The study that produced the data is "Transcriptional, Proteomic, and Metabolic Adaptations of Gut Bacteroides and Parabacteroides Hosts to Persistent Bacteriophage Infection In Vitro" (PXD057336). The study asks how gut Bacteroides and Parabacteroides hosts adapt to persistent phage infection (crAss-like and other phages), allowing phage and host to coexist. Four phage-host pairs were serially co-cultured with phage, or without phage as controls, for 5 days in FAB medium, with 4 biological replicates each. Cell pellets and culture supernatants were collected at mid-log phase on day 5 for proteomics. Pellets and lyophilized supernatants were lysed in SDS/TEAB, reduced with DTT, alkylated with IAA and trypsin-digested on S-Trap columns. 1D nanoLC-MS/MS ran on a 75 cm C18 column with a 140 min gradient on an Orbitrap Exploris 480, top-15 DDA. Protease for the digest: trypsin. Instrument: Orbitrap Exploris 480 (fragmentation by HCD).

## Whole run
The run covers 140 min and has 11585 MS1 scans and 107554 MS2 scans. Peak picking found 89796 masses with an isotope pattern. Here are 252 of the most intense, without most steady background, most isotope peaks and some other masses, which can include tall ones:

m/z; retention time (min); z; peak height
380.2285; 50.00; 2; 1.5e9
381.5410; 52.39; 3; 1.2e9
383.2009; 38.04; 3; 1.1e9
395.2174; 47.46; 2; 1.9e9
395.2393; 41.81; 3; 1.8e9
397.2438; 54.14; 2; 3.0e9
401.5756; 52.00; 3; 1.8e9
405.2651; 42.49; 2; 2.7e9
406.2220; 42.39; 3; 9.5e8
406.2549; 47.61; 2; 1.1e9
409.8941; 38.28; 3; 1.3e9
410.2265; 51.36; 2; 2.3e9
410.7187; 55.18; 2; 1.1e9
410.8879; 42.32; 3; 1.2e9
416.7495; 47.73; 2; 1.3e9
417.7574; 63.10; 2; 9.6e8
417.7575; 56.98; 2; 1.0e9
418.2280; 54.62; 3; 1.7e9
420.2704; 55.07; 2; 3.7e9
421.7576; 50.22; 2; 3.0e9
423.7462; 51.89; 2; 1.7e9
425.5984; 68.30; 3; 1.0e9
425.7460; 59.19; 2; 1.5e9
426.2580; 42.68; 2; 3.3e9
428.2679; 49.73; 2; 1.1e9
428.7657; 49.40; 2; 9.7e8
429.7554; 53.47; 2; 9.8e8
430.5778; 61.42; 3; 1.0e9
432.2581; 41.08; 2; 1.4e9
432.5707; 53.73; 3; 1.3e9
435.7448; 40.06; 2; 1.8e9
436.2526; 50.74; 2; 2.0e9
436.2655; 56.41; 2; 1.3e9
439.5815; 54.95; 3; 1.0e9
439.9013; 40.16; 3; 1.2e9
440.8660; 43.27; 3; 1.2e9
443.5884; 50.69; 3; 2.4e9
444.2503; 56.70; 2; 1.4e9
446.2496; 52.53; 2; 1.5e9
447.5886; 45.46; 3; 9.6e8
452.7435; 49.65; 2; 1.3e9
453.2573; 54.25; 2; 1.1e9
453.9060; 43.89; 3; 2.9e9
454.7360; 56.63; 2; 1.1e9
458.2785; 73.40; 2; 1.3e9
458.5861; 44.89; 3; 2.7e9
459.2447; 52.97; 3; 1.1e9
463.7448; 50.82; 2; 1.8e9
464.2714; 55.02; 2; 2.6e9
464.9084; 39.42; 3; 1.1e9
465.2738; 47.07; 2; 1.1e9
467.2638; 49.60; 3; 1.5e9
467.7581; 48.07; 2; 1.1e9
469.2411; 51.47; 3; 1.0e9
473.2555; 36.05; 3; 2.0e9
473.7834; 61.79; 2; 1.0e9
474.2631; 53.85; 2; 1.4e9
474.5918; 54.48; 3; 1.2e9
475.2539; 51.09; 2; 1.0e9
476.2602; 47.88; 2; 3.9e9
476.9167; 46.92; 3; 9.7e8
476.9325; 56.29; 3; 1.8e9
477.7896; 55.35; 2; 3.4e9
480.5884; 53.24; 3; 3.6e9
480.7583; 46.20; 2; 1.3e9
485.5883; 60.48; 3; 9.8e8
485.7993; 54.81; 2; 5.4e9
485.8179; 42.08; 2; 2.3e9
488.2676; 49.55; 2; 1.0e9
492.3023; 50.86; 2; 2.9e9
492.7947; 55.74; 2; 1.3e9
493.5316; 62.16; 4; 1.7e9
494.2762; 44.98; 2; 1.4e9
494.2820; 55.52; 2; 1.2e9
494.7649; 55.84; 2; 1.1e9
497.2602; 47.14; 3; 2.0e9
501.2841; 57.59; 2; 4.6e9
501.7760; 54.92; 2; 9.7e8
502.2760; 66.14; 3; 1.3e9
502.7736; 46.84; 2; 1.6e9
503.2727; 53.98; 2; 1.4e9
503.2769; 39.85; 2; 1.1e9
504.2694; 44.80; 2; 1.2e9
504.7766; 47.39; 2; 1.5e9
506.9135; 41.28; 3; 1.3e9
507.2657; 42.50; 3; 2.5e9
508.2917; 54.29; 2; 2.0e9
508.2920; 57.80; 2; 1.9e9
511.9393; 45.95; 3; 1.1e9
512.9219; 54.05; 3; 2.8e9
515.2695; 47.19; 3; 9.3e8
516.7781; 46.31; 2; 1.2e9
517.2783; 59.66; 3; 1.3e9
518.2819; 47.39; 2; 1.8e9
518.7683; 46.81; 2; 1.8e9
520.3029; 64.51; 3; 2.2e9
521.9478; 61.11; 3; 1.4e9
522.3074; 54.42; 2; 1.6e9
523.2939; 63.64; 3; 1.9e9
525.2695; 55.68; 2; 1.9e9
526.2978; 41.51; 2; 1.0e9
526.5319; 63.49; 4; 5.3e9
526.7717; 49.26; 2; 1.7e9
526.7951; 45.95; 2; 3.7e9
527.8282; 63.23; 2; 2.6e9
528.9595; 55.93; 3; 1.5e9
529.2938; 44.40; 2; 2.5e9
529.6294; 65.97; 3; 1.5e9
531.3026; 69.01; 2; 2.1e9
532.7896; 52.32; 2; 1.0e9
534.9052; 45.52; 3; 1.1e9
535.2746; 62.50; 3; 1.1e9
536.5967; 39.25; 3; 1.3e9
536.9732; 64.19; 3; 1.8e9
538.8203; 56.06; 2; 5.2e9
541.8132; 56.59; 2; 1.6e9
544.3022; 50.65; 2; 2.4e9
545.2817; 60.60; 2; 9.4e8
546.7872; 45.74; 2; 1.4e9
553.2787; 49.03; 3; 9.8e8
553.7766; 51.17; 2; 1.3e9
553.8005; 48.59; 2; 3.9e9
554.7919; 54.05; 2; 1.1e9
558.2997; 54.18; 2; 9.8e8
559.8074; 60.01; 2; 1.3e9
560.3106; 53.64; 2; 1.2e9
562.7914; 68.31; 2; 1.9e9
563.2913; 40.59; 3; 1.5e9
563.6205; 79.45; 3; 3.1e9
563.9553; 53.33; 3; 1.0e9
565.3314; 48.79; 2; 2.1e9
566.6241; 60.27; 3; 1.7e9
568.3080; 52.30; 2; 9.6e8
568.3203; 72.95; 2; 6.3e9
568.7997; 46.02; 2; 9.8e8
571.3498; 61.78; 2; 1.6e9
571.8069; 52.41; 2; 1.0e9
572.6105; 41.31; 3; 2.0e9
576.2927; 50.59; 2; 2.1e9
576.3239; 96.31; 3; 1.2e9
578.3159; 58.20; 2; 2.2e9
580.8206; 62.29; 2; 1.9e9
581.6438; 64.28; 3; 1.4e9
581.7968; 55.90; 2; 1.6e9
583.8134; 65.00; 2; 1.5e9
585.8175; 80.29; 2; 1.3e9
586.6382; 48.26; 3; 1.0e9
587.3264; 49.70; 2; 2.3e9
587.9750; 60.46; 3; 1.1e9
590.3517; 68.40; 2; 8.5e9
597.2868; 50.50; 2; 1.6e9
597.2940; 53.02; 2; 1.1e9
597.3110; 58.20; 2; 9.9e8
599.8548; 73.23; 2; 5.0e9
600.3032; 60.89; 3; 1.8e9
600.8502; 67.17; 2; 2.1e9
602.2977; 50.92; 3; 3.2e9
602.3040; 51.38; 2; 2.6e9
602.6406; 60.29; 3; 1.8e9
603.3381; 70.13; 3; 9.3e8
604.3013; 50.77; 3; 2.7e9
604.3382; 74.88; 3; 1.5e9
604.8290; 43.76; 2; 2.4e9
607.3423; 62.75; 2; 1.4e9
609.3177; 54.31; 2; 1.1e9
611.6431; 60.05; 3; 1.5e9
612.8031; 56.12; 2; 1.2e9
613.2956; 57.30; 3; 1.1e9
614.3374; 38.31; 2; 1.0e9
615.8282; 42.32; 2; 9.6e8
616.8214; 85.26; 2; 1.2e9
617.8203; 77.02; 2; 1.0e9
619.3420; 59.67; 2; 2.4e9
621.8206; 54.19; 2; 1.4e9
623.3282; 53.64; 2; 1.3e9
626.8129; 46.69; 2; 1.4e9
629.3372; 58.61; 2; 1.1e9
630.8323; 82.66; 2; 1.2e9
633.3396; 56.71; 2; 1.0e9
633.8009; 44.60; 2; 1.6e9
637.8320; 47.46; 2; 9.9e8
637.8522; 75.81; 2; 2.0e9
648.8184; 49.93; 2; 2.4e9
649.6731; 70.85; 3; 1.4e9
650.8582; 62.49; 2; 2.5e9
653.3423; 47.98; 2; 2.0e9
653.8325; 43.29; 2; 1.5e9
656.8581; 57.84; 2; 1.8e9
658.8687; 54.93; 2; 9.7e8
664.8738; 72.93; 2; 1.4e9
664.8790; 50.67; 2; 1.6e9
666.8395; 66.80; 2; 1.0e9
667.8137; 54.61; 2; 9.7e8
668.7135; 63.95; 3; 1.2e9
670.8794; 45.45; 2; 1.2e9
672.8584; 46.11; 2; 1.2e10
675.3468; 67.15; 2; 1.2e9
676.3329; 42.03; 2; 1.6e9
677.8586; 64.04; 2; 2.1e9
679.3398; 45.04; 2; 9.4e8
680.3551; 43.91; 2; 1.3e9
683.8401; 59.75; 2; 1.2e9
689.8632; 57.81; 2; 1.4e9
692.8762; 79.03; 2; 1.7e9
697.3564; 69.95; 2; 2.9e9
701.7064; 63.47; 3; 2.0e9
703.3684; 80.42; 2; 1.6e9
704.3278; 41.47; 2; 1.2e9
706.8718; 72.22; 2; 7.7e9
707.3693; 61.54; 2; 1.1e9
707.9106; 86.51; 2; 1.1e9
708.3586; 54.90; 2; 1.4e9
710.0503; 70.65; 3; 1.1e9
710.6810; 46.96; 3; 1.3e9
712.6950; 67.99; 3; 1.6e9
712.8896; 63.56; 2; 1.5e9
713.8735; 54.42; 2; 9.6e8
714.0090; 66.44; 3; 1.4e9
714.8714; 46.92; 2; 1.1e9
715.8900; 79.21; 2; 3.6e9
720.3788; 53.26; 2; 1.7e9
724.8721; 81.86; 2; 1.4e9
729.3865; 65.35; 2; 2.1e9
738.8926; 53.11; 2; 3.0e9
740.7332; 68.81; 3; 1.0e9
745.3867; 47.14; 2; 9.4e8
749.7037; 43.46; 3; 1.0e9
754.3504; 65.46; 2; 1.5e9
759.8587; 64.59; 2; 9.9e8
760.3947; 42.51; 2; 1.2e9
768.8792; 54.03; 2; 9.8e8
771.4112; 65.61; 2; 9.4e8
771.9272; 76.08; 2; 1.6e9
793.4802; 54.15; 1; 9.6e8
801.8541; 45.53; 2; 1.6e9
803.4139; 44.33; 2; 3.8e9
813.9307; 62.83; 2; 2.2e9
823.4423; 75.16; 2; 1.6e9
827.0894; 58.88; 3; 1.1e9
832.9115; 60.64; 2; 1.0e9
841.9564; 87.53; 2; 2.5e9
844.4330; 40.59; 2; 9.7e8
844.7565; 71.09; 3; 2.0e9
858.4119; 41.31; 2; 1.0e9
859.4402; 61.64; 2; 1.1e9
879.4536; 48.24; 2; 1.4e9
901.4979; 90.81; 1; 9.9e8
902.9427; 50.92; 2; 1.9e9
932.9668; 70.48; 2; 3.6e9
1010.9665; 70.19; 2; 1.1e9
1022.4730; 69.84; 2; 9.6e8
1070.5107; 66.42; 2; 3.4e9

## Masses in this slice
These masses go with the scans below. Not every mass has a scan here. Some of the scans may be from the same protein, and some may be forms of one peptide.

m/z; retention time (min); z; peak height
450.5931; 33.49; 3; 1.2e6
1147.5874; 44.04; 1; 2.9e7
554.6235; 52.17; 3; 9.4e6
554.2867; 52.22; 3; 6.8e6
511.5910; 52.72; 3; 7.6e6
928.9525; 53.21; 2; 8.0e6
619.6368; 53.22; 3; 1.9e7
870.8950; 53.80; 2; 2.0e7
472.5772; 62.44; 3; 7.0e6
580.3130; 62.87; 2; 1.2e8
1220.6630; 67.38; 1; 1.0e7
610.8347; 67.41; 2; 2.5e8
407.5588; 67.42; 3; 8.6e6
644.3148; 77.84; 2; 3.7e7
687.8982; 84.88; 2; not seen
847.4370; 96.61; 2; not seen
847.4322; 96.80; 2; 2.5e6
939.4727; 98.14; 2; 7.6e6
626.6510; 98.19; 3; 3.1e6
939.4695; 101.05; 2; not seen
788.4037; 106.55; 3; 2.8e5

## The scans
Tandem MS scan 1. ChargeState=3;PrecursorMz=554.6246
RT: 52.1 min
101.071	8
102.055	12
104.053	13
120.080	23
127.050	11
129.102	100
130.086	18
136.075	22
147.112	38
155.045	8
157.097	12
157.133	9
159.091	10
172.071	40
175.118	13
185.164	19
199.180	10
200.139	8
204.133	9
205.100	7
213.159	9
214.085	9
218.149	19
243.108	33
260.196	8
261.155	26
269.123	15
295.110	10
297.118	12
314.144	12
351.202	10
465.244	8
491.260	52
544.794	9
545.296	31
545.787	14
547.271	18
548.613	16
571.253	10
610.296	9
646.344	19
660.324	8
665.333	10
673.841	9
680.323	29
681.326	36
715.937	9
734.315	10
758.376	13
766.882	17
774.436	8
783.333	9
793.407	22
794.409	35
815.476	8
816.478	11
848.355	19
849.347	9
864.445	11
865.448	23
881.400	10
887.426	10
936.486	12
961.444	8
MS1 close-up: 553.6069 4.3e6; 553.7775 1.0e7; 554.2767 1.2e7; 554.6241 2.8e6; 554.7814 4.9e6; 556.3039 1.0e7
Marked peaks:
129.102	y1-H2O
147.112	y1
218.149	y2
646.344	y6
130.086	y1-NH3
547.271	y5
766.882	y13²⁺
548.613	prec-NH3³⁺
758.376	b6
102.055	immonium E
665.333	y12-NH3²⁺
887.426	b7
159.091	immonium W
673.841	y12²⁺
200.139	y2-H2O
774.436	y7
101.071	immonium Q
Likeliest peptide: KWQSEVEKVAEEAK as its M+1 isotope
Reliability: very high, 99%
Protein: OmpH family outer membrane protein (DWW10_00890, A0A412YLD7, Bacteroides intestinalis)

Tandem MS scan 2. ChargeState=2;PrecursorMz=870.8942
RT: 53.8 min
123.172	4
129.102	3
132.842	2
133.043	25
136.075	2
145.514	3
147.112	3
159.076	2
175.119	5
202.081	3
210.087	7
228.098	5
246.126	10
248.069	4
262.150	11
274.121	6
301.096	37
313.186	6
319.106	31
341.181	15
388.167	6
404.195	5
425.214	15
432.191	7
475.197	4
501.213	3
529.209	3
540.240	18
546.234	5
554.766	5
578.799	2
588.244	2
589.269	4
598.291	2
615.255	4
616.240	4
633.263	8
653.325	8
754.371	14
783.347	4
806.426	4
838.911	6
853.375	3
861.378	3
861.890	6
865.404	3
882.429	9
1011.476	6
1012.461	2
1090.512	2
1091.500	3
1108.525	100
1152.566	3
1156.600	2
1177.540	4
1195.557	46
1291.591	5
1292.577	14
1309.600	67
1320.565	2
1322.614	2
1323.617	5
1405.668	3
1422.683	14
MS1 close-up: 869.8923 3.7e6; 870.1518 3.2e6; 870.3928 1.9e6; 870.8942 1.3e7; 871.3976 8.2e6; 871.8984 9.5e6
Marked peaks:
1108.525	y9
1309.600	y11
1195.557	y10
301.096	b3-H2O
319.106	b3
133.043	immonium C(cam)
540.240	y4
425.214	y3
1422.683	y12
754.371	y6
1292.577	y11-NH3
262.150	y2
246.126	int C[Carbamidomethyl]I-CO
882.429	y7
633.263	b6
653.325	y5
432.191	b4
861.890	prec-H2O²⁺
274.121	int C[Carbamidomethyl]I
388.167	int C[Carbamidomethyl]IN
1011.476	y8
554.766	y9²⁺
175.119	y1
404.195	a4
1291.591	y11-H2O
546.234	b5
1177.540	y10-H2O
783.347	y13-NH3²⁺
615.255	b6-H2O
248.069	int SC[Carbamidomethyl]
475.197	int SC[Carbamidomethyl]IN
616.240	b6-NH3
1405.668	y12-NH3
1091.500	y9-NH3
202.081	int NS
865.404	y7-NH3
529.209	b5-NH3
136.075	immonium Y
1090.512	y9-H2O
159.076	b2
Likeliest peptide: ASC[Carbamidomethyl]INSPEQTIDYSR
Reliability: very high, 99%
Protein: Electron transport protein YccM (yccM_1, A0A6N2TVV1, Bacteroides intestinalis)

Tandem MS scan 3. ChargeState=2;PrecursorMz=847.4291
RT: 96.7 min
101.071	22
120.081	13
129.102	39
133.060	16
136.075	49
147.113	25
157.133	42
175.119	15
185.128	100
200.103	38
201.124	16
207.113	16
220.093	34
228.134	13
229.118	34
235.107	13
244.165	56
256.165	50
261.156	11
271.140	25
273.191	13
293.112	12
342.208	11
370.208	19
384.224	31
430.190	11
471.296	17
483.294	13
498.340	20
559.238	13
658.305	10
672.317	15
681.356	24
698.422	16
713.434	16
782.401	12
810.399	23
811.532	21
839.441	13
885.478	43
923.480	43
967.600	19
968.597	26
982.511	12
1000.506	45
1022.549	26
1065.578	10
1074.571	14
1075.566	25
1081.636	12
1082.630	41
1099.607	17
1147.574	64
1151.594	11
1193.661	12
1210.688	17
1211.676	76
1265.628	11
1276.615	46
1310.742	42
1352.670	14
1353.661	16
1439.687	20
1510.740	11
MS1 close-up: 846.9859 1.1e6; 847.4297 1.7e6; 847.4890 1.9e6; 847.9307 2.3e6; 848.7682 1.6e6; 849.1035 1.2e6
Marked peaks:
136.075	immonium Y
923.480	y8
229.118	b2
220.093	y2
1022.549	y9
681.356	y6
810.399	y7
133.060	y1
201.124	a2
672.317	b6
1352.670	y12
430.190	int DISN
1265.628	y11
1151.594	y10
Likeliest peptide: IDISNEVLEKLGYSN
Reliability: high, 90%
Protein: OmpH family outer membrane protein (DWW10_00890, A0A412YLD7, Bacteroides intestinalis)
Further peaks fit a co-eluting peptide: IAAQVENGVLNINLPK, 2+, precursor 846.98. Ions: y1 147.113, b2 185.128, y2 244.165, b3 256.165, b4 384.224, b5 483.294, y6 698.422, y10 1081.636

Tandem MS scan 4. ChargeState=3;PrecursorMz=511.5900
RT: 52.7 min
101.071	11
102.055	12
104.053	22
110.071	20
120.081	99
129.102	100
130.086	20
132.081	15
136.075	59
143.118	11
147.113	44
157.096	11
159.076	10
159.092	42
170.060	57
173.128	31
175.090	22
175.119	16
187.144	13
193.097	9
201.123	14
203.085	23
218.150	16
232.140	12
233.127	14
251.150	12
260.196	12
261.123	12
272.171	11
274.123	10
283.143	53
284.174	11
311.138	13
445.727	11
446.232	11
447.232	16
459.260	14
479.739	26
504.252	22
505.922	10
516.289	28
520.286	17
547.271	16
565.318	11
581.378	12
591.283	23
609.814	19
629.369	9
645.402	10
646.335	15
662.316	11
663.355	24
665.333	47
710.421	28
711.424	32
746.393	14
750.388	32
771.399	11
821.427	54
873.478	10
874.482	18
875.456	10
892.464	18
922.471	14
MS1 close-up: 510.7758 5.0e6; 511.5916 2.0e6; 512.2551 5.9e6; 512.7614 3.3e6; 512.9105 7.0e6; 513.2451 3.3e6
Marked peaks:
129.102	y1-H2O
665.333	y12-NH3²⁺
147.113	y1
159.092	immonium W
130.086	y1-NH3
609.814	y11²⁺
218.150	y2
547.271	y5
646.335	y6
201.123	y2-NH3
102.055	immonium E
101.071	immonium Q
Likeliest peptide: WQSEVEKVAEEAK
Reliability: high, 90%
Protein: OmpH family outer membrane protein (DWW10_00890, A0A412YLD7, Bacteroides intestinalis)
Further peaks fit a co-eluting peptide: MAASFGGGIGR, 2+, precursor 512.26. Ions: y1 175.119, b2 203.085, y2 232.140, b3 274.123, y6 516.289, y7 663.355, y8 750.388, y9 821.427, y10 892.464

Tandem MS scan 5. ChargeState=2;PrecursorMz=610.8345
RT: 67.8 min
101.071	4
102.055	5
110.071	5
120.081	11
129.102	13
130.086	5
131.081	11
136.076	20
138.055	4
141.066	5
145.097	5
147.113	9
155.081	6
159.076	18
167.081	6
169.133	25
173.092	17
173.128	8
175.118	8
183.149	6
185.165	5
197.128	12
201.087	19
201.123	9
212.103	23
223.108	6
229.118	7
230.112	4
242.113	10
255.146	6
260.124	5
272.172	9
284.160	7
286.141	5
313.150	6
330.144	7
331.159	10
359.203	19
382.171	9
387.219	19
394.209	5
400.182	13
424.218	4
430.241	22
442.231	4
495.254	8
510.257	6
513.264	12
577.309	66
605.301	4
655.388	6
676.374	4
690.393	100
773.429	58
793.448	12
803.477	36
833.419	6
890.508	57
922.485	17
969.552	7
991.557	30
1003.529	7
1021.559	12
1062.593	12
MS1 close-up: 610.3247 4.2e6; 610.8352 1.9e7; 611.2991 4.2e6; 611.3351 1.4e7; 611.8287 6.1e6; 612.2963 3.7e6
Marked peaks:
690.393	y6
577.309	y5
890.508	y8
803.477	y7
991.557	y9
212.103	b3-H2O
430.241	y4
359.203	y3
159.076	b2
173.092	int AT
400.182	b5-H2O
513.264	b6-H2O
1062.593	y10
120.081	immonium F
131.081	a2
242.113	int SAT-H2O
331.159	b4
201.123	int SI
272.172	y2
173.128	int SI-CO
175.118	y1
155.081	int AT-H2O
255.146	y2-NH3
313.150	b4-H2O
145.097	int AT-CO
141.066	b2-H2O
260.124	int SAT
230.112	b3
Likeliest peptide: ASATSIIFASPR
Reliability: very high, 99%
Protein: OmpH family outer membrane protein (DWW10_00890, A0A412YLD7, Bacteroides intestinalis)

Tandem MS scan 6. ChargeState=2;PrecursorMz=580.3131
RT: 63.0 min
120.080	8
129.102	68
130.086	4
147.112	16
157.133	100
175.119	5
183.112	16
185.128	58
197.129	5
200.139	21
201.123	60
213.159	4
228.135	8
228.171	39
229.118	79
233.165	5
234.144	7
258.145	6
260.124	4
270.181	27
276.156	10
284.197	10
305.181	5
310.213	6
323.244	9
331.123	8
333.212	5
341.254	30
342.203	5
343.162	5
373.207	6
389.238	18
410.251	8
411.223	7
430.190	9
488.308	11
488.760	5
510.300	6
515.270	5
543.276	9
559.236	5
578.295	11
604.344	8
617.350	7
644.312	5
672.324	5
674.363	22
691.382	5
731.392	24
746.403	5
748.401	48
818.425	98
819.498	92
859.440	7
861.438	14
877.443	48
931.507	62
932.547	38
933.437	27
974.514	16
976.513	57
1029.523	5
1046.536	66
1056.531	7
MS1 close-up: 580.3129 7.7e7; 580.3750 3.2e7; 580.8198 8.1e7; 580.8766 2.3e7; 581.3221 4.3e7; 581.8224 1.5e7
Relative to scan 3, the neutral mass is about 534.23 Da lighter. Shared peaks include scan 3's b2 and b6. Shifted by that mass: scan 3's y8 to 389.238 (y3 here), y9 to 488.308 (y4 here), y10 to 617.350 (y5 here), y11 to 731.392 (y6 here), y12 to 818.425 (y7 here).
Marked peaks:
818.425	y7
229.118	b2
129.102	y1-H2O
1046.536	y9
931.507	y8
201.123	a2
731.392	y6
389.238	y3
147.112	y1
488.308	y4
276.156	y2
543.276	b5
430.190	int DISN
331.123	int SNE
411.223	b4-H2O
617.350	y5
258.145	y2-H2O
342.203	b3
343.162	int NEV
672.324	b6
130.086	y1-NH3
Likeliest peptide: IDISNEVLEK
Reliability: very high, 99%
Protein: OmpH family outer membrane protein (DWW10_00890, A0A412YLD7, Bacteroides intestinalis)
Further peaks fit a co-eluting peptide: AIVEGINMVSK, 2+, precursor 580.82. Ions: b2 185.128, y2 234.144, b3 284.197, y3 333.212, y5 578.295, y6 691.382, y7 748.401, y8 877.443, y9 976.513

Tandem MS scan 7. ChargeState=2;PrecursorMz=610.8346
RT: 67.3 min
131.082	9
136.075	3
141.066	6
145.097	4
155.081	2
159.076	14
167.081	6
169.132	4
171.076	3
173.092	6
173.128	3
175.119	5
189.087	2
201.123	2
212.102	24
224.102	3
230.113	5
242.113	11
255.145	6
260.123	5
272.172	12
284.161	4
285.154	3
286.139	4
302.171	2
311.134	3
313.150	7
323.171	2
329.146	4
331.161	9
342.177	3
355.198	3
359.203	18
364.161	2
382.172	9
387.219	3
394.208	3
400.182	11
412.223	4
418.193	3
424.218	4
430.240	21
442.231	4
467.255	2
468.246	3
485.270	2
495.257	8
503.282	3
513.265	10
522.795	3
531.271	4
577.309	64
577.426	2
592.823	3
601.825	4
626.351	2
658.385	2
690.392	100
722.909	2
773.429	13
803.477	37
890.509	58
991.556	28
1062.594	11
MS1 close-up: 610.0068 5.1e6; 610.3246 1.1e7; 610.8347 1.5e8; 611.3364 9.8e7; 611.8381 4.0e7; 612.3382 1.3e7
Same precursor as scan 5 and at about the same time. The peaks in common include that scan's y3, y4, y5, y6, y7, y8, y9 and y10.
Marked peaks:
690.392	y6
577.309	y5
890.509	y8
803.477	y7
991.556	y9
212.102	b3-H2O
430.240	y4
359.203	y3
159.076	b2
272.172	y2
400.182	b5-H2O
242.113	int SAT-H2O
1062.594	y10
513.265	b6-H2O
331.161	b4
131.082	a2
313.150	b4-H2O
173.092	int AT
141.066	b2-H2O
255.145	y2-NH3
260.123	int SAT
230.113	b3
175.119	y1
284.161	int TSI-H2O
145.097	int AT-CO
531.271	b6
601.825	prec-H2O²⁺
418.193	b5
342.177	y3-NH3
522.795	y10-H2O²⁺
171.076	int TS-H2O
503.282	a6
173.128	int SI-CO
626.351	b7-H2O
155.081	int AT-H2O
201.123	int SI
302.171	int TSI
189.087	int TS
Likeliest peptide: ASATSIIFASPR
Reliability: very high, 99%
Protein: OmpH family outer membrane protein (DWW10_00890, A0A412YLD7, Bacteroides intestinalis)

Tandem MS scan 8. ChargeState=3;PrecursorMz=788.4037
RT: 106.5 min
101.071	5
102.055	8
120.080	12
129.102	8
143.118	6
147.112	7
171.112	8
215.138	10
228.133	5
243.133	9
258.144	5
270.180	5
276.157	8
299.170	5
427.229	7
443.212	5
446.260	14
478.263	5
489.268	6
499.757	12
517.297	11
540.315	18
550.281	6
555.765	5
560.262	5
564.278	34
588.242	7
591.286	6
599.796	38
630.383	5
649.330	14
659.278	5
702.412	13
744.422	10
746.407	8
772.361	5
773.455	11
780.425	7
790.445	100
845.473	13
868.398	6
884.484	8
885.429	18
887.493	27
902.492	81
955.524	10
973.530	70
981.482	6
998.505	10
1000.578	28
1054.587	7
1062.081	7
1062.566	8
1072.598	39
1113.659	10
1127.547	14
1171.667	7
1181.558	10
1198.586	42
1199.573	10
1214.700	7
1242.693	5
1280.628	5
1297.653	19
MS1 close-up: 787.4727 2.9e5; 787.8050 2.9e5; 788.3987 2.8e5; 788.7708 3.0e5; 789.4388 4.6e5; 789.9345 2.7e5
Marked peaks:
1198.586	b10
599.796	b10²⁺
564.278	b9²⁺
1297.653	b11
649.330	b11²⁺
1127.547	b9
499.757	b8²⁺
120.080	immonium F
215.138	b2
998.505	b8
1181.558	b10-NH3
102.055	immonium E
129.102	y1-H2O
147.112	y1
981.482	b8-NH3
591.286	b10-NH3²⁺
555.765	b9-NH3²⁺
1280.628	b11-NH3
101.071	immonium Q
Likeliest peptide: TLYKNYQSEAVFLSEEQKGK as its M+1 isotope
Reliability: moderate, 70%
Lower-ranked matches: none of these, very low, 30%
Protein: OmpH family outer membrane protein (DWW10_00890, A0A412YLD7, Bacteroides intestinalis), if the peptide is right

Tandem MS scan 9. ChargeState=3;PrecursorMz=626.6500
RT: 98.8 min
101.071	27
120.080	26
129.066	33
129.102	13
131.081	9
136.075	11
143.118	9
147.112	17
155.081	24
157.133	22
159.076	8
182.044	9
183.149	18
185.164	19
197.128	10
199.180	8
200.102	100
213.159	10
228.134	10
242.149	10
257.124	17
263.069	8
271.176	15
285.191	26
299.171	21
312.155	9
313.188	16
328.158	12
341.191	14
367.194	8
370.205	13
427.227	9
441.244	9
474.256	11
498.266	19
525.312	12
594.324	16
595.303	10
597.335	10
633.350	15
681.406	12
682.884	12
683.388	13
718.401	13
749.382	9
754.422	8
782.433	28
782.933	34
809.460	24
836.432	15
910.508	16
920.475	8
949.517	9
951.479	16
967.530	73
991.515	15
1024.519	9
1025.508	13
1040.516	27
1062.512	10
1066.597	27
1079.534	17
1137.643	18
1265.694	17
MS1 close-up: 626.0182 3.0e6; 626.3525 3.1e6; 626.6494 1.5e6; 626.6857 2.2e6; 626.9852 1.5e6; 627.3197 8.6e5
Marked peaks:
101.071	immonium Q
147.112	y1
1079.534	y9
951.479	y8
594.324	y5
129.102	y1-H2O
136.075	immonium Y
1062.512	y9-NH3
312.155	b3-H2O
Likeliest peptide: ESLMQPIQDEIYNAVK
Reliability: high, 90%
Protein: OmpH family outer membrane protein (DWW10_00890, A0A412YLD7, Bacteroides intestinalis)
Further peaks fit a co-eluting peptide: GAAIGAAVGAAVGTGAGVAIGHK, 3+, precursor 626.02. Ions: b2 129.066, b3 200.102, b4 313.188, y3 341.191, b6 441.244, y5 525.312, y7 681.406, y9 809.460, y10 910.508, y11 967.530, y12 1066.597, y13 1137.643, y15 1265.694

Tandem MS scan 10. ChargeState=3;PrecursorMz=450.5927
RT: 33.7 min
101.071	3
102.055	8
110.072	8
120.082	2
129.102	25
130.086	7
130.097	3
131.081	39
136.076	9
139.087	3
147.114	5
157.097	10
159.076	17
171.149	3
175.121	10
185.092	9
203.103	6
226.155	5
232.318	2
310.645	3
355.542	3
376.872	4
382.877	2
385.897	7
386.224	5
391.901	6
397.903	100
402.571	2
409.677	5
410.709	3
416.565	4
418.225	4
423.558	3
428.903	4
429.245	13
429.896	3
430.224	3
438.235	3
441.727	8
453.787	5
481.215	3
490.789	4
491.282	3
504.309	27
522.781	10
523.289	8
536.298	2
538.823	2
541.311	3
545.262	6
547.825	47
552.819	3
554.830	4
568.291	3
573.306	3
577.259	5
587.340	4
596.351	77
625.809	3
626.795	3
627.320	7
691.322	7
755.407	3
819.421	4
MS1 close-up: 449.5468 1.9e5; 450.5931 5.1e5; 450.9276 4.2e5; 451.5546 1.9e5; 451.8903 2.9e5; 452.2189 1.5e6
Marked peaks: none
Likeliest peptide: unassigned

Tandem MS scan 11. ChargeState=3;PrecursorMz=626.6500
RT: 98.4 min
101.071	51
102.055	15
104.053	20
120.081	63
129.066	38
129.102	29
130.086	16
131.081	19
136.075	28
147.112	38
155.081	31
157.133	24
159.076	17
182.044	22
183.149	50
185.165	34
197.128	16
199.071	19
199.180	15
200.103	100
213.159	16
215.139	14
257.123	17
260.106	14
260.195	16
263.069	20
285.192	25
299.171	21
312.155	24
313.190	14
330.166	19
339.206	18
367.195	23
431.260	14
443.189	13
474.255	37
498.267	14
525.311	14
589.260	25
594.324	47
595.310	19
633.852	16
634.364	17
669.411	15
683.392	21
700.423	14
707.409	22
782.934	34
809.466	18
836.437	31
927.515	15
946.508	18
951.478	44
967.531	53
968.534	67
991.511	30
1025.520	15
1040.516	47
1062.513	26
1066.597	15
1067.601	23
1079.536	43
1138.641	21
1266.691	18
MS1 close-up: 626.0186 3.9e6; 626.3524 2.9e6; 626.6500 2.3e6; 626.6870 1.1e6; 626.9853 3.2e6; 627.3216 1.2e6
Same precursor as scan 9 and at about the same time. Recurring here: that scan's y1, y5, y8 and y9.
Marked peaks:
101.071	immonium Q
594.324	y5
951.478	y8
1079.536	y9
147.112	y1
129.102	y1-H2O
136.075	immonium Y
1062.513	y9-NH3
589.260	b5
312.155	b3-H2O
707.409	y6
104.053	immonium M
199.071	b2-H2O
330.166	b3
130.086	y1-NH3
102.055	a1
431.260	y4
Likeliest peptide: ESLMQPIQDEIYNAVK
Reliability: very high, 99%
Protein: OmpH family outer membrane protein (DWW10_00890, A0A412YLD7, Bacteroides intestinalis)
Further peaks fit a co-eluting peptide: GAAIGAAVGAAVGTGAGVAIGHK, 3+, precursor 626.02. Ions: b2 129.066, b3 200.103, y5 525.311, y9 809.466, y11 967.531, y12 1066.597

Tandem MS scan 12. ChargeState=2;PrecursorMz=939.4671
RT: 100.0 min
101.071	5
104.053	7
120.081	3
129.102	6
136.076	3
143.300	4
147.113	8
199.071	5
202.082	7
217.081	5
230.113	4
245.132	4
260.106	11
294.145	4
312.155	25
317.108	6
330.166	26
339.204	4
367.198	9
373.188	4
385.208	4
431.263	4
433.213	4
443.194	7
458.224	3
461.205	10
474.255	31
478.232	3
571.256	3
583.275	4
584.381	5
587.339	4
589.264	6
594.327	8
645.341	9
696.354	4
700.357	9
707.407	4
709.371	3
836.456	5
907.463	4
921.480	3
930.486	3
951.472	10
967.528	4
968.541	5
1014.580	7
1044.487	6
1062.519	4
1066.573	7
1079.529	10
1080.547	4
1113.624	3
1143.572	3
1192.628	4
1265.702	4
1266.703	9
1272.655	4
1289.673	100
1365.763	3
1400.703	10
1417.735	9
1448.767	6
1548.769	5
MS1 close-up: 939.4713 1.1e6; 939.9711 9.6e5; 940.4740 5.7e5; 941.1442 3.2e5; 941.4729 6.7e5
Same neutral mass as scan 9, in a different charge state. Shared peaks include that scan's y1, y5, y8 and y9.
Marked peaks:
1289.673	y11
330.166	b3
312.155	b3-H2O
260.106	int MQ
1400.703	y12-NH3
461.205	b4
951.472	y8
1079.529	y9
645.341	y11²⁺
1417.735	y12
700.357	y12-H2O²⁺
594.327	y5
147.113	y1
443.194	b4-H2O
104.053	immonium M
589.264	b5
129.102	y1-H2O
199.071	b2-H2O
217.081	b2
836.456	y7
101.071	immonium Q
1548.769	y13
431.263	y4
696.354	int PIQDEI
339.204	int QPI
245.132	int LM
1192.628	y10
1272.655	y11-NH3
1062.519	y9-NH3
707.407	y6
373.188	int LMQ
433.213	a4
583.275	int PIQDE
571.256	b5-H2O
709.371	y12²⁺
136.076	immonium Y
Likeliest peptide: ESLMQPIQDEIYNAVK
Reliability: very high, 99%
Protein: OmpH family outer membrane protein (DWW10_00890, A0A412YLD7, Bacteroides intestinalis)

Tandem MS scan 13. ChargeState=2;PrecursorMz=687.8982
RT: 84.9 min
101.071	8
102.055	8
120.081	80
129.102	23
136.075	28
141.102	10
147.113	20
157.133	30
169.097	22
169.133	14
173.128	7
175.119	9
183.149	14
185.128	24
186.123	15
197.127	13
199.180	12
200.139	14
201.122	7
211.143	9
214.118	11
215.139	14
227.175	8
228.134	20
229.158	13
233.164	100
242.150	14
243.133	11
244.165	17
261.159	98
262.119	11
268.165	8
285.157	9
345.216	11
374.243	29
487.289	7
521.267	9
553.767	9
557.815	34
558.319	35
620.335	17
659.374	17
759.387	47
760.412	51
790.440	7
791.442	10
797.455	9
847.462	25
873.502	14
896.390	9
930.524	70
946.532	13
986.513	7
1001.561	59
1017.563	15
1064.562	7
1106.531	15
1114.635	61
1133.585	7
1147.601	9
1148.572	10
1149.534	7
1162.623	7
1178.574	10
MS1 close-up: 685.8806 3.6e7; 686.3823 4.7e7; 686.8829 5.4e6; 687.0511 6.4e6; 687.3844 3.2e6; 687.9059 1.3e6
Marked peaks:
233.164	a2
261.159	b2
120.081	immonium F
930.524	y10
1114.635	y12
1001.561	y11
760.412	y8
558.319	y6
157.133	int LA-CO
374.243	b3
185.128	int LA
129.102	y1-H2O
147.113	y1
244.165	y2
659.374	y7
215.139	int LT
873.502	y9
242.150	int LAG
197.127	int LT-H2O
199.180	int LL-CO
214.118	int AAA
345.216	y3
227.175	int LL
487.289	y5
Likeliest peptide: FLLAGLTTAAATPK
Reliability: high, 90%
Protein: Electron transport protein YccM (yccM_1, A0A6N2TVV1, Bacteroides intestinalis)

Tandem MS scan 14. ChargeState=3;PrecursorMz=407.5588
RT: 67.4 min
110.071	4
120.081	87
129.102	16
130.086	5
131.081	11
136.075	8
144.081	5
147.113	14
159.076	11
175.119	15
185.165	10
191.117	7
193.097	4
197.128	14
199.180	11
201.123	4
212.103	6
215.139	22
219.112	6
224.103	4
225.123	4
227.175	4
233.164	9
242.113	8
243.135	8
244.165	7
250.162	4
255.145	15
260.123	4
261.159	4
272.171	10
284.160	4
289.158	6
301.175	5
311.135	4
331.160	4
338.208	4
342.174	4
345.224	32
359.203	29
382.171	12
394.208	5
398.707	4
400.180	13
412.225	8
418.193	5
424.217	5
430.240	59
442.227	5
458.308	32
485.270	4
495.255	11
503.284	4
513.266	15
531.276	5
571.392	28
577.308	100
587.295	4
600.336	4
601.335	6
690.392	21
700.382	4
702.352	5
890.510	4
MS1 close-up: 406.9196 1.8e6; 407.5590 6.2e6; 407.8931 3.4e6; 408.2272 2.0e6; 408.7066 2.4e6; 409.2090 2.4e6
Same neutral mass as scan 7, at another charge and at about the same time. The peaks in common include that scan's b6, y1, y2, y3, y4, y5, y6 and y8.
Marked peaks:
577.308	y5
120.081	immonium F
430.240	y4
359.203	y3
690.392	y6
175.119	y1
513.266	b6-H2O
255.145	y2-NH3
400.180	b5-H2O
159.076	b2
131.081	a2
199.180	int II-CO
272.171	y2
233.164	int IF-CO
242.113	int SAT-H2O
412.225	y4-H2O
191.117	int FA-CO
219.112	int FA
212.103	b3-H2O
289.158	y5²⁺
531.276	b6
418.193	b5
342.174	y3-NH3
227.175	int II
261.159	int IF
331.160	b4
201.123	int SI
503.284	a6
890.510	y8
260.123	int SAT
Likeliest peptide: ASATSIIFASPR
Reliability: very high, 99%
Protein: OmpH family outer membrane protein (DWW10_00890, A0A412YLD7, Bacteroides intestinalis)

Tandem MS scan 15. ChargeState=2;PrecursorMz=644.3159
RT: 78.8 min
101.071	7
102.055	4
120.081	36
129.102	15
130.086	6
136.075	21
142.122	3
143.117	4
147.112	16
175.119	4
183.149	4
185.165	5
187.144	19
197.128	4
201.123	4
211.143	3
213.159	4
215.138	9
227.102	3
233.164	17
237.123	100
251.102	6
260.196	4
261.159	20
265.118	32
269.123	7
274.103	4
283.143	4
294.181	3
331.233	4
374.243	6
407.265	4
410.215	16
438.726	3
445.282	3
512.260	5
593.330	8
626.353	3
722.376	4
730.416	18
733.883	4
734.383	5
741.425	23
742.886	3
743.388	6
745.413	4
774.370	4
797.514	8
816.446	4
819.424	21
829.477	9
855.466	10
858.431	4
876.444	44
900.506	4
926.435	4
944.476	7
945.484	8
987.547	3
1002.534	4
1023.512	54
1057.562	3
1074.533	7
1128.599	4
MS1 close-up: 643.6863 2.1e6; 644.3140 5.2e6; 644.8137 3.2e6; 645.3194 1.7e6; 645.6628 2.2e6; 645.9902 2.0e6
Marked peaks:
237.123	a2
1023.512	y9
876.444	y8
120.081	immonium F
265.118	b2
819.424	y7
136.075	immonium Y
410.215	y7²⁺
147.112	y1
129.102	y1-H2O
593.330	y5
130.086	y1-NH3
512.260	y9²⁺
407.265	y3
858.431	y8-H2O
722.376	y6
102.055	immonium E
438.726	y8²⁺
294.181	y2
227.102	int PE
Likeliest peptide: TYFGPEGELFK
Reliability: very high, 99%
Protein: OmpH family outer membrane protein (DWW10_00890, A0A412YLD7, Bacteroides intestinalis)
Further peaks fit a co-eluting peptide: LFIAPGNAGTSAVGENVAIK, 3+, precursor 643.69. Ions: y2 260.196, b2 261.159, y3 331.233, b3 374.243, b4 445.282, y8 829.477, y10 987.547

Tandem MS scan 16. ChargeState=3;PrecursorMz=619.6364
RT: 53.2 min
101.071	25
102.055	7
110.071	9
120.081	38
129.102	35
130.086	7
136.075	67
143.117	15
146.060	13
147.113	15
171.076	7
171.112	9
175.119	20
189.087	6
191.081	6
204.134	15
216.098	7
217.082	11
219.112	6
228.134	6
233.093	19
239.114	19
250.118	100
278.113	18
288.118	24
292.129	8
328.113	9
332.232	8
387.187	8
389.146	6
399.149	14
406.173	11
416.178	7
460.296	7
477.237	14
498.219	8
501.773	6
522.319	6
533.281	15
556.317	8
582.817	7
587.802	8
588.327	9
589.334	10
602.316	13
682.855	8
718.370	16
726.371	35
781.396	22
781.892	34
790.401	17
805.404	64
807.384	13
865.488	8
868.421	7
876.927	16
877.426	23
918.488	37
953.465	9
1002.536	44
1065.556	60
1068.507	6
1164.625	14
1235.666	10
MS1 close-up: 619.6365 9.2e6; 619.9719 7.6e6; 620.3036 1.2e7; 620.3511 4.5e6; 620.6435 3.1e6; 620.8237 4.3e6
Marked peaks:
250.118	a2
136.075	immonium Y
805.404	y7
1065.556	y9
120.081	immonium F
918.488	y8
726.371	y13²⁺
129.102	y1-H2O
781.892	y14-NH3²⁺
101.071	immonium Q
288.118	int SEA
781.396	y14-H2O²⁺
278.113	b2
790.401	y14²⁺
718.370	y6
143.117	int AV-CO
147.113	y1
533.281	y9²⁺
204.134	y2
477.237	int FLSE
1164.625	y10
217.082	int SE
406.173	b3
1235.666	y11
589.334	y5
171.112	int AV
387.187	int SEAV
332.232	y3
682.855	y12²⁺
292.129	int YQ
102.055	immonium E
582.817	y10²⁺
130.086	y1-NH3
216.098	int QS
416.178	int QSEA
189.087	int SE-CO
389.146	b3-NH3
Likeliest peptide: NYQSEAVFLSEEQKGK
Reliability: very high, 99%
Protein: OmpH family outer membrane protein (DWW10_00890, A0A412YLD7, Bacteroides intestinalis)

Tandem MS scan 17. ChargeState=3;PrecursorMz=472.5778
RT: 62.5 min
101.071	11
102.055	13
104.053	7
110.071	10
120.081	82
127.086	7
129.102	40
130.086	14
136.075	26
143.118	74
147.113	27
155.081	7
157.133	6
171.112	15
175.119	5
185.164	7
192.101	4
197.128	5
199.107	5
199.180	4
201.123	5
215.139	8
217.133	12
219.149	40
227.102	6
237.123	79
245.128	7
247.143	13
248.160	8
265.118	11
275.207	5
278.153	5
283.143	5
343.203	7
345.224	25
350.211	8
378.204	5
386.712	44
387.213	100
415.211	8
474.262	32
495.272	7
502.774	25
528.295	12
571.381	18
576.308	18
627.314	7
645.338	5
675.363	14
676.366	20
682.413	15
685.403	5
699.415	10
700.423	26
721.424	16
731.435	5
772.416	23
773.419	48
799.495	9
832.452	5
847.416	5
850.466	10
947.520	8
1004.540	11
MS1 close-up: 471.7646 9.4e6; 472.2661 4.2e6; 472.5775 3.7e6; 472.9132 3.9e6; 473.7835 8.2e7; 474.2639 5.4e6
Compared with scan 15, this peptide measures about 128.09 Da heavier. The peaks in common include that scan's b2 and y1. Moved by the same mass, divided by the ion's charge: scan 15's y5 to 721.424 (y6 here), y6 to 850.466 (y7 here), y7 to 947.520 (y8 here), y7²⁺ to 474.262 (y8²⁺ here), y8 to 1004.540 (y9 here).
Marked peaks:
120.081	immonium F
237.123	a2
129.102	y1-H2O
474.262	y8²⁺
147.113	y1
136.075	immonium Y
502.774	y9²⁺
576.308	y10²⁺
721.424	y6
130.086	y1-NH3
102.055	immonium E
1004.540	y9
265.118	b2
850.466	y7
947.520	y8
275.207	y2
832.452	y7-H2O
Likeliest peptide: TYFGPEGELFKK
Reliability: very high, 99%
Protein: OmpH family outer membrane protein (DWW10_00890, A0A412YLD7, Bacteroides intestinalis)
Further peaks fit a co-eluting peptide: GLPFLHMK, 2+, precursor 471.76. Ions: b2 171.112, y2 278.153, y3 415.211, y4 528.295, y5 675.363, y6 772.416

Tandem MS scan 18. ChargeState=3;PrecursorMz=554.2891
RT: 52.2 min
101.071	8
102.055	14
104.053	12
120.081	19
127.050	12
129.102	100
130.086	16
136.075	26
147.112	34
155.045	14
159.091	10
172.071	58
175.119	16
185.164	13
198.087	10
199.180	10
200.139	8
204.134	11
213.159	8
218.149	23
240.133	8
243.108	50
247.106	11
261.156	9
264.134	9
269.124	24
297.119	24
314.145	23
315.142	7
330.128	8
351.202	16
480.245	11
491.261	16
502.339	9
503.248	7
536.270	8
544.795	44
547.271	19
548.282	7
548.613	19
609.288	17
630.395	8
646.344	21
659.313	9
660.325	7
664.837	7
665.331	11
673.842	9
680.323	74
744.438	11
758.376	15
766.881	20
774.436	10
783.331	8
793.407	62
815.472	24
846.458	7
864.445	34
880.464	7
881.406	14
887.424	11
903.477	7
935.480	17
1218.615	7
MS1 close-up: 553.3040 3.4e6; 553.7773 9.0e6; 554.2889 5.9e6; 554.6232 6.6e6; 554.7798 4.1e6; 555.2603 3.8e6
Against scan 4, this peptide measures about 128.10 Da heavier. Recurring here: that scan's y1, y2, y5 and y6.
Marked peaks:
129.102	y1-H2O
147.112	y1
218.149	y2
646.344	y6
766.881	y13²⁺
548.613	prec-NH3³⁺
547.271	y5
130.086	y1-NH3
758.376	b6
102.055	immonium E
887.424	b7
665.331	y12-NH3²⁺
774.436	y7
159.091	immonium W
673.842	y12²⁺
659.313	b5
200.139	y2-H2O
101.071	immonium Q
330.128	int AEE
1218.615	y11
903.477	y8
664.837	y12-H2O²⁺
548.282	prec-H2O³⁺
Likeliest peptide: KWQSEVEKVAEEAK
Reliability: very high, 99%
Protein: OmpH family outer membrane protein (DWW10_00890, A0A412YLD7, Bacteroides intestinalis)
Further peaks fit a co-eluting peptide: GNAAIAEEFGK, 2+, precursor 553.78. Ions: b2 172.071, y2 204.134, b3 243.108, b4 314.145, y3 351.202, y4 480.245, y5 609.288, y6 680.323, y7 793.407, y8 864.445, y9 935.480

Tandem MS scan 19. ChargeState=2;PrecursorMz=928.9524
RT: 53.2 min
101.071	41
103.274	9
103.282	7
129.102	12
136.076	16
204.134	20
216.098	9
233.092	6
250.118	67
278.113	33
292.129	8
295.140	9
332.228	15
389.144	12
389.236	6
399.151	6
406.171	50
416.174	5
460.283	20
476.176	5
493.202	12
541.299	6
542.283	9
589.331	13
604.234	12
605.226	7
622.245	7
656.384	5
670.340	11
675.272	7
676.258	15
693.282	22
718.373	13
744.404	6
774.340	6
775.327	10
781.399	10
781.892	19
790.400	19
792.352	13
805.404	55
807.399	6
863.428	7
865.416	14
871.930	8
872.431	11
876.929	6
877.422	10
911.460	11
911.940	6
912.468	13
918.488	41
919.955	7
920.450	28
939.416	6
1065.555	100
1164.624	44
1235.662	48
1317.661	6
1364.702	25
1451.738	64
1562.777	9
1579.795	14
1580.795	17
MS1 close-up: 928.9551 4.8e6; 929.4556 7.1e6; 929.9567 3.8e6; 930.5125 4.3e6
The same neutral mass as scan 16, in a different charge state and at about the same time. Shared peaks include that scan's y5, y6, y7, y8, y9, y10, y11 and y14²⁺.
Marked peaks:
1065.555	y9
250.118	a2
1451.738	y13
805.404	y7
406.171	b3
1235.662	y11
1164.624	y10
918.488	y8
101.071	immonium Q
278.113	b2
1364.702	y12
693.282	b6
460.283	y4
204.134	y2
790.400	y14²⁺
781.892	y14-NH3²⁺
1580.795	y14 iso1
136.076	immonium Y
332.228	y3
676.258	b6-NH3
1579.795	y14
792.352	b7
718.373	y6
589.331	y5
604.234	b5-H2O
389.144	b3-NH3
493.202	b4
129.102	y1-H2O
872.431	y15²⁺ iso1
775.327	b7-NH3
781.399	y14-H2O²⁺
216.098	int QS
1562.777	y14-NH3
871.930	y15²⁺
292.129	int YQ
622.245	b5
919.955	prec-H2O²⁺
675.272	b6-H2O
774.340	b7-H2O
939.416	b8
416.174	int QSEA
476.176	b4-NH3
Likeliest peptide: NYQSEAVFLSEEQKGK
Reliability: very high, 99%
Protein: OmpH family outer membrane protein (DWW10_00890, A0A412YLD7, Bacteroides intestinalis)

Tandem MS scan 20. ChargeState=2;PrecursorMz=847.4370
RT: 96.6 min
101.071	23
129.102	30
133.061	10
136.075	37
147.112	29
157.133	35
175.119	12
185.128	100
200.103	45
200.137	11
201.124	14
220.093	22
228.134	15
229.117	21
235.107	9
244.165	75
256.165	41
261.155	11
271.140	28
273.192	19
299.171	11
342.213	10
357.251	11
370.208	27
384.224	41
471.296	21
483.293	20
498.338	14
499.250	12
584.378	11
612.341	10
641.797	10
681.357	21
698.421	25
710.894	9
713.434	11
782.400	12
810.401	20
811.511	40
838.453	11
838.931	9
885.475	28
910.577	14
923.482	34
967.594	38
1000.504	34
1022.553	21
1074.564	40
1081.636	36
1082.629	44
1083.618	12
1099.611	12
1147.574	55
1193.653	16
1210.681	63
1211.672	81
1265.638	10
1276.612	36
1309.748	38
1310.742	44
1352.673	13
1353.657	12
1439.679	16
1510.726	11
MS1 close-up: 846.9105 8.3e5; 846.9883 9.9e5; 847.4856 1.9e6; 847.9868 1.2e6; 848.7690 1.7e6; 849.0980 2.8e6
The same precursor as scan 3 and at about the same time. The peaks in common include that scan's y1, y2, y6, y7, y8, y9, y11 and y12.
Marked peaks:
136.075	immonium Y
923.482	y8
220.093	y2
229.117	b2
1022.553	y9
681.357	y6
810.401	y7
201.124	a2
1352.673	y12
1265.638	y11
133.061	y1
838.931	prec-NH3²⁺
Likeliest peptide: IDISNEVLEKLGYSN
Reliability: high, 90%
Protein: OmpH family outer membrane protein (DWW10_00890, A0A412YLD7, Bacteroides intestinalis)
Further peaks fit a co-eluting peptide: IAAQVENGVLNINLPK, 2+, precursor 846.98. Ions: y1 147.112, b2 185.128, y2 244.165, b3 256.165, y3 357.251, b4 384.224, y4 471.296, b5 483.293, y5 584.378, y6 698.421, y8 910.577, y9 967.594, y10 1081.636, y11 1210.681, y12 1309.748

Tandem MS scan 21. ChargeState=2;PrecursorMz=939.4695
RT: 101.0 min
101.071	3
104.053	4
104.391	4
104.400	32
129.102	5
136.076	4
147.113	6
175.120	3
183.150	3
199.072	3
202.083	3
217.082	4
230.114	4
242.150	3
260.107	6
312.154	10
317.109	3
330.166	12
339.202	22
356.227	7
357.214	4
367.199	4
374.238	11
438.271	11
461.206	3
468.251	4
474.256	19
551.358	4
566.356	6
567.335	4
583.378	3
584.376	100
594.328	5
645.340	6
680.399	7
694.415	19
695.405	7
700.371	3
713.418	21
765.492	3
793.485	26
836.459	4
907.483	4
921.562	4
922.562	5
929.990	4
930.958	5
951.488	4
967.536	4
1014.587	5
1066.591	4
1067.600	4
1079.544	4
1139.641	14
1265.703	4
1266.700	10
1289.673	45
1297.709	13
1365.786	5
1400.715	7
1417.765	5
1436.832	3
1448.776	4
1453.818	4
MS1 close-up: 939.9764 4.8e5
The same neutral mass as scan 9, in a different charge state, but 2 min later. The peaks in common include scan 9's y1, y5, y8 and y9.
Marked peaks:
1289.673	y11
339.202	int QPI
330.166	b3
312.154	b3-H2O
1400.715	y12-NH3
147.113	y1
645.340	y11²⁺
594.328	y5
129.102	y1-H2O
930.958	prec-NH3²⁺
1079.544	y9
951.488	y8
836.459	y7
104.053	immonium M
217.082	b2
136.076	immonium Y
101.071	immonium Q
199.072	b2-H2O
700.371	y12-H2O²⁺
461.206	b4
Likeliest peptide: ESLMQPIQDEIYNAVK
Reliability: very high, 99%
Protein: OmpH family outer membrane protein (DWW10_00890, A0A412YLD7, Bacteroides intestinalis)

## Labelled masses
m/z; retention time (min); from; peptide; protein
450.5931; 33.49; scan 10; unlabelled; -
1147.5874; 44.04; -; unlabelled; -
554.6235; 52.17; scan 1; KWQSEVEKVAEEAK as its M+1 isotope; OmpH family outer membrane protein (A0A412YLD7)
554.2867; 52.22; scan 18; KWQSEVEKVAEEAK; OmpH family outer membrane protein (A0A412YLD7)
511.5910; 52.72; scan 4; WQSEVEKVAEEAK; OmpH family outer membrane protein (A0A412YLD7)
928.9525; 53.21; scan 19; NYQSEAVFLSEEQKGK; OmpH family outer membrane protein (A0A412YLD7)
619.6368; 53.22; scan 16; NYQSEAVFLSEEQKGK; OmpH family outer membrane protein (A0A412YLD7)
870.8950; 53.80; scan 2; ASC[Carbamidomethyl]INSPEQTIDYSR; Electron transport protein YccM (A0A6N2TVV1)
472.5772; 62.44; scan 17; TYFGPEGELFKK; OmpH family outer membrane protein (A0A412YLD7)
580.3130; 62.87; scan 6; IDISNEVLEK; OmpH family outer membrane protein (A0A412YLD7)
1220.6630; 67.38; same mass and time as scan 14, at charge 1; ASATSIIFASPR; OmpH family outer membrane protein (A0A412YLD7)
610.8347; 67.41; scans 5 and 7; ASATSIIFASPR; OmpH family outer membrane protein (A0A412YLD7)
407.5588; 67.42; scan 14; ASATSIIFASPR; OmpH family outer membrane protein (A0A412YLD7)
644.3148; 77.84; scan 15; TYFGPEGELFK; OmpH family outer membrane protein (A0A412YLD7)
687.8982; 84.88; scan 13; FLLAGLTTAAATPK; Electron transport protein YccM (A0A6N2TVV1)
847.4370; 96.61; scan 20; IDISNEVLEKLGYSN; OmpH family outer membrane protein (A0A412YLD7)
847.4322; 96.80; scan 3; IDISNEVLEKLGYSN; OmpH family outer membrane protein (A0A412YLD7)
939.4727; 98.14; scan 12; ESLMQPIQDEIYNAVK; OmpH family outer membrane protein (A0A412YLD7)
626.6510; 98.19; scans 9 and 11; ESLMQPIQDEIYNAVK; OmpH family outer membrane protein (A0A412YLD7)
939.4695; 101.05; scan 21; ESLMQPIQDEIYNAVK; OmpH family outer membrane protein (A0A412YLD7)
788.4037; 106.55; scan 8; TLYKNYQSEAVFLSEEQKGK as its M+1 isotope (uncertain); OmpH family outer membrane protein (A0A412YLD7), if the peptide is right

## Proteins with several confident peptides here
- Scans 1, 3, 4, 5, 6, 7, 9, 11, 12, 14, 15, 16, 17, 18, 19, 20 and 21: 9 peptides of OmpH family outer membrane protein (DWW10_00890, A0A412YLD7, Bacteroides intestinalis). These scans cover residues 51-64, 69-84, 102-113, 115-130 and 145-171 of its 171 residues. Scan 8 may belong here too.
- Scans 2 and 13: 2 peptides of Electron transport protein YccM (yccM_1, A0A6N2TVV1, Bacteroides intestinalis). These scans cover residues 238-252 and 288-301 of its 505 residues.